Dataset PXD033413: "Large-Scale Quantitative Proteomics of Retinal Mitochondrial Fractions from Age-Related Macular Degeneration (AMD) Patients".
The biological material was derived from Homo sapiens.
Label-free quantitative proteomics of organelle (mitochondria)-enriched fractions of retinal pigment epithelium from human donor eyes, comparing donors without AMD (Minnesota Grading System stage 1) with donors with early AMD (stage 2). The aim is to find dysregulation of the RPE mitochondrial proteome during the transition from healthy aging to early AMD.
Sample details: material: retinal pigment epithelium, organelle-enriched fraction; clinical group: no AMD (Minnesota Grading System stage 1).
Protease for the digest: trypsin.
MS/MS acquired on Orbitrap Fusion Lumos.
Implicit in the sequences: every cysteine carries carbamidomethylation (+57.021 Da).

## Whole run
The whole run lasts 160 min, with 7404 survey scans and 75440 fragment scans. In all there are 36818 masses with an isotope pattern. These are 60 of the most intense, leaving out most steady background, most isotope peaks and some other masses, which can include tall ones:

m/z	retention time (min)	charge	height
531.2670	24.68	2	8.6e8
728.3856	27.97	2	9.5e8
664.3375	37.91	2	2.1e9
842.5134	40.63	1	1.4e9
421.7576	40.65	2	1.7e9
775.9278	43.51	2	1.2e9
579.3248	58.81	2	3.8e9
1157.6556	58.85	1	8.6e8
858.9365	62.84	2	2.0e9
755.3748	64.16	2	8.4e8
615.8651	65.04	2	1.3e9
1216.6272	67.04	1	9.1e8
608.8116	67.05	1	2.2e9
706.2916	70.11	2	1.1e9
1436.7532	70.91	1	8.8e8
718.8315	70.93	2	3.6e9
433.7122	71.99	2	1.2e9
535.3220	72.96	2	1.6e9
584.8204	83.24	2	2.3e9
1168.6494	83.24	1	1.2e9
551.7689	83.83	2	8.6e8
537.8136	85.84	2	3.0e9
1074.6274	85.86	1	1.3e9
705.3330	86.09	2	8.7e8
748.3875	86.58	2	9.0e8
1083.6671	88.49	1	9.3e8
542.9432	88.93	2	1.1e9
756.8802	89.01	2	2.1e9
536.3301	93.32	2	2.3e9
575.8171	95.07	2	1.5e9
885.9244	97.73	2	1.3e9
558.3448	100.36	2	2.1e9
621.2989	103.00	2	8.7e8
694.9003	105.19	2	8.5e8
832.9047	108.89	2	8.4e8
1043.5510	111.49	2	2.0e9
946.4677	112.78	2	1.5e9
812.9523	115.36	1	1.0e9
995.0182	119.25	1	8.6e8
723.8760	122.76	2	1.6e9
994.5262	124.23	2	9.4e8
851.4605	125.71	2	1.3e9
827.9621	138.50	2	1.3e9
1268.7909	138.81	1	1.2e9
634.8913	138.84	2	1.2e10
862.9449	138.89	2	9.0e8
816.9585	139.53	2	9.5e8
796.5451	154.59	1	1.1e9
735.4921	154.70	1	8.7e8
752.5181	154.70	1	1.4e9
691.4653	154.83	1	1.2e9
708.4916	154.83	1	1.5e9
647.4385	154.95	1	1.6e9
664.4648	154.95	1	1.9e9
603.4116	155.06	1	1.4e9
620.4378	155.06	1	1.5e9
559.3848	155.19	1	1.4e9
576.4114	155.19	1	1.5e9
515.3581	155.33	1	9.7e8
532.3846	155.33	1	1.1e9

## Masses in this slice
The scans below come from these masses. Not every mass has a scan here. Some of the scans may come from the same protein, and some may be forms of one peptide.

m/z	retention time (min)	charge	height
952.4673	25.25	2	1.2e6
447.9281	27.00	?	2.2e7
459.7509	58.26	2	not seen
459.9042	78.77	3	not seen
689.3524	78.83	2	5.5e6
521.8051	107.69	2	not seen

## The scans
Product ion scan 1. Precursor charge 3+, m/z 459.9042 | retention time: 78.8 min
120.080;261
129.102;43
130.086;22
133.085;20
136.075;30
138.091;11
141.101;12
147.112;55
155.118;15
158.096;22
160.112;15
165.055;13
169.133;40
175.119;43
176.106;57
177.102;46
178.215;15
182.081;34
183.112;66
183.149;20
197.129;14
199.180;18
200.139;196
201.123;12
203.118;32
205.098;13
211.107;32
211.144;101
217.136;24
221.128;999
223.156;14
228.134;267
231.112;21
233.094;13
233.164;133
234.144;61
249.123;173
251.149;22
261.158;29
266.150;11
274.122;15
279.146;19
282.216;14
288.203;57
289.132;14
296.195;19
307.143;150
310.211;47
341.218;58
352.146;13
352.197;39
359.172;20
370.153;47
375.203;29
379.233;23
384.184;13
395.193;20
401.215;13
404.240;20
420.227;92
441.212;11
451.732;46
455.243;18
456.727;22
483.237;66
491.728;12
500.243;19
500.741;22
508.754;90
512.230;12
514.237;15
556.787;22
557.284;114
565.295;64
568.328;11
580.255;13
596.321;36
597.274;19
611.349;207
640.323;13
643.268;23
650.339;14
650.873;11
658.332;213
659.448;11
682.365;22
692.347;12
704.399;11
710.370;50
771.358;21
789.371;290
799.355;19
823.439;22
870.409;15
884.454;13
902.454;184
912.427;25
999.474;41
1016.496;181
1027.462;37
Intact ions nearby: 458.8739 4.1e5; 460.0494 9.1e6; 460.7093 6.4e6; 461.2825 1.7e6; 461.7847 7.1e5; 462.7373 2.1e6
Fragment matches: y1 147.112 | y2 307.143 | y3 420.227 | y4 557.284 | y4²⁺ 279.146 | y5 658.332 | y6 789.371 | y6²⁺ 395.193 | y7 902.454 | y7²⁺ 451.732 | y8 1016.496 | y8²⁺ 508.754 | y9²⁺ 565.295 | b2 249.123 | y1-H2O 129.102 | y1-NH3 130.086 | y2-H2O 289.132 | y5-H2O 640.323 | y6-H2O 771.358 | y7-H2O 884.454 | y8-NH3 999.474 | y8-NH3²⁺ 500.243 | y9-NH3²⁺ 556.787 | b2-H2O 231.112 | a2 221.128 | int. IN-CO 200.139 | int. MT-CO 205.098 | int. HI-CO 223.156 | int. IN 228.134 | int. MT 233.094 | int. FI-CO 233.164 | int. HI 251.149 | int. FI 261.158 | int. IC 274.122 | int. INL 341.218 | int. THI 352.197 | int. NLM 359.172 | int. MTH 370.153 | int. FIN 375.203 | int. LMTH 483.237 | int. THIC 512.230 | F immonium 120.080 | y8-NH3²⁺ 13C 500.741
Peptide candidates:
* TFINLMTHICK: 99%
Source protein: V-type proton ATPase subunit H (ATP6V1H, Q9UI12)

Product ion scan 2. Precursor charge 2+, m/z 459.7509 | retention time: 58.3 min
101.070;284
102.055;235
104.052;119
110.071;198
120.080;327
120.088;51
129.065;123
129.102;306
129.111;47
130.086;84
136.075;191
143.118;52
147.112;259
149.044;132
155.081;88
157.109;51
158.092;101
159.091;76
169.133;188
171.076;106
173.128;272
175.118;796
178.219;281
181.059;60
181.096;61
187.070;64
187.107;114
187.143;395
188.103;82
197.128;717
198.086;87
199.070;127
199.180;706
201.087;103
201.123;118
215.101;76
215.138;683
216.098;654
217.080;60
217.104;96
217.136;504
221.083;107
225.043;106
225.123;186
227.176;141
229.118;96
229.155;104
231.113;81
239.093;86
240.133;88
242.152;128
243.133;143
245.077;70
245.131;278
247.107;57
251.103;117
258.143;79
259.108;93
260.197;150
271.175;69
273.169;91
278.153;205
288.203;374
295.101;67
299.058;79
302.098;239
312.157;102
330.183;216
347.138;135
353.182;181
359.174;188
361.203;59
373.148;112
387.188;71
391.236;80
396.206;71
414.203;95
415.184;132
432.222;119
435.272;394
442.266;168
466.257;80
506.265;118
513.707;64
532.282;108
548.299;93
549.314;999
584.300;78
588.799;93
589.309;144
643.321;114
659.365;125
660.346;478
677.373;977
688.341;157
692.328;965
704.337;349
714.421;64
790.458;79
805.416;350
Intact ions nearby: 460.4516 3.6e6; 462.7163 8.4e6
Fragment matches: y1 147.112 | y2 278.153 | y3 391.236 | y4 506.265 | y6 692.328 | y7 805.416 | b2 227.176 | y1-H2O 129.102 | y1-NH3 130.086 | a2 199.180 | M immonium 104.052
Peptide candidates:
* IIADDLMK: 99%
Source protein: Adenylate cyclase type 9 (ADCY9, O60503)

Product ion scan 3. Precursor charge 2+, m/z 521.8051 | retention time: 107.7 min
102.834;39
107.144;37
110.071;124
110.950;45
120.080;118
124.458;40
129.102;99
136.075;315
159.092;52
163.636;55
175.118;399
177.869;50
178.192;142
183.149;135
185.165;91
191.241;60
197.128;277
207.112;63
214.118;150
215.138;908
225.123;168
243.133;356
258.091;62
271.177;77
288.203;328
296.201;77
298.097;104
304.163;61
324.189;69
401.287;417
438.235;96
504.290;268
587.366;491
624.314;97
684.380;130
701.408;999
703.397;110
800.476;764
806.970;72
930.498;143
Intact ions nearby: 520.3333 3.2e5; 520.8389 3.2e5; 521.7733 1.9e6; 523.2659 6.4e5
Fragment matches: y1 175.118 | y2 288.203 | y3 401.287 | y4 587.366 | y5 701.408 | y6 800.476 | b2 243.133 | y2-NH3 271.177 | y5-NH3 684.380 | b2-H2O 225.123 | b3-H2O 324.189 | b4-H2O 438.235 | b5-H2O 624.314 | a2 215.138 | int. VN 214.118 | W immonium 159.092
Peptide candidates:
* ELVNWLIR: 99%
Source protein: 1-phosphatidylinositol 3-phosphate 5-kinase (PIKFYVE, Q9Y2I7)

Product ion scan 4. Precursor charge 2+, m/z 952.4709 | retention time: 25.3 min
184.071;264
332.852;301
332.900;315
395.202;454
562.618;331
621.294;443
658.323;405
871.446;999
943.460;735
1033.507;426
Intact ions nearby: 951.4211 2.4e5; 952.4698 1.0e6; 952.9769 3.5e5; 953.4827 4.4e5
Fragment matches: y6 658.323 | y8 871.446 | b4 395.202 | b6 621.294 | precursor-H2O²⁺ 943.460
Peptide candidates:
* SLGHPEPLSN(deam)GRPQGNSR: 55%
* anything else: 45%
Source protein: Presenilin-1 (PSEN1, P49768), if the peptide is right

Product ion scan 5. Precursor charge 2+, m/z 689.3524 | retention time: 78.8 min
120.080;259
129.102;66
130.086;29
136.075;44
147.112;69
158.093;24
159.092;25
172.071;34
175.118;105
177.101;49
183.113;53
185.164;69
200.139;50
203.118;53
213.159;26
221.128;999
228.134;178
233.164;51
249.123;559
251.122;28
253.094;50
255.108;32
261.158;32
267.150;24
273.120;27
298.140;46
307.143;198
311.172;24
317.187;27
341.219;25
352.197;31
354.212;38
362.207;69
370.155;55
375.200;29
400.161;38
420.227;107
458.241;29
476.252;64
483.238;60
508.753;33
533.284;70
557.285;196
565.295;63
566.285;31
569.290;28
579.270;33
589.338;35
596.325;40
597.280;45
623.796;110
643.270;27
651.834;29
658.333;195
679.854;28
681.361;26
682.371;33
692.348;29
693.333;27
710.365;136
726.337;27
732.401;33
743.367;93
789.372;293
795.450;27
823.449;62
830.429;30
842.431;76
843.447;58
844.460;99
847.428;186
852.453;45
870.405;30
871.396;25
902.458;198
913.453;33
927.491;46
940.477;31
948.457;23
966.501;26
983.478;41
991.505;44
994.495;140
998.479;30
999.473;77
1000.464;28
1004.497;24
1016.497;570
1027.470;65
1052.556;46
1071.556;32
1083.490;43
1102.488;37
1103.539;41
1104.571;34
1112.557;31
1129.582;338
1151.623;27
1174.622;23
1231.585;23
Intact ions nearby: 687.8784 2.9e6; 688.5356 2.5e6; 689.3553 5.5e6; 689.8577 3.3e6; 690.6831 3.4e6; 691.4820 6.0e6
Same neutral mass as scan 1, in a different charge state and at about the same time. Recurring here: that scan's y3, y4, y5, y6, y7, y8, y8²⁺ and y9²⁺.
Fragment matches: y1 147.112 | y2 307.143 | y3 420.227 | y4 557.285 | y5 658.333 | y6 789.372 | y7 902.458 | y8 1016.497 | y8²⁺ 508.753 | y9 1129.582 | y9²⁺ 565.295 | b2 249.123 | b3 362.207 | b4 476.252 | b5 589.338 | b9 1071.556 | b10 1231.585 | y1-H2O 129.102 | y1-NH3 130.086 | y8-H2O 998.479 | y8-NH3 999.473 | y9-NH3 1112.557 | b4-H2O 458.241 | b8-H2O 940.477 | a2 221.128 | int. IN-CO 200.139 | int. IN 228.134 | int. FI-CO 233.164 | int. FI 261.158 | int. INL 341.219 | int. THI 352.197 | int. MTH 370.155 | int. FIN 375.200 | int. LMTH 483.238 | F immonium 120.080
Peptide candidates:
* TFINLMTHICK: 99%
Source protein: V-type proton ATPase subunit H (ATP6V1H, Q9UI12)

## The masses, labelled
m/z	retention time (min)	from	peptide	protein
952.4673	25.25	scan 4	SLGHPEPLSN(deam)GRPQGNSR (uncertain)	PSEN1, if the peptide is right
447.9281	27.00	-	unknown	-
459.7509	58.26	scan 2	IIADDLMK	ADCY9
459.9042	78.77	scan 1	TFINLMTHICK	ATP6V1H
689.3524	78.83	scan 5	TFINLMTHICK	ATP6V1H
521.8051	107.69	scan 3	ELVNWLIR	PIKFYVE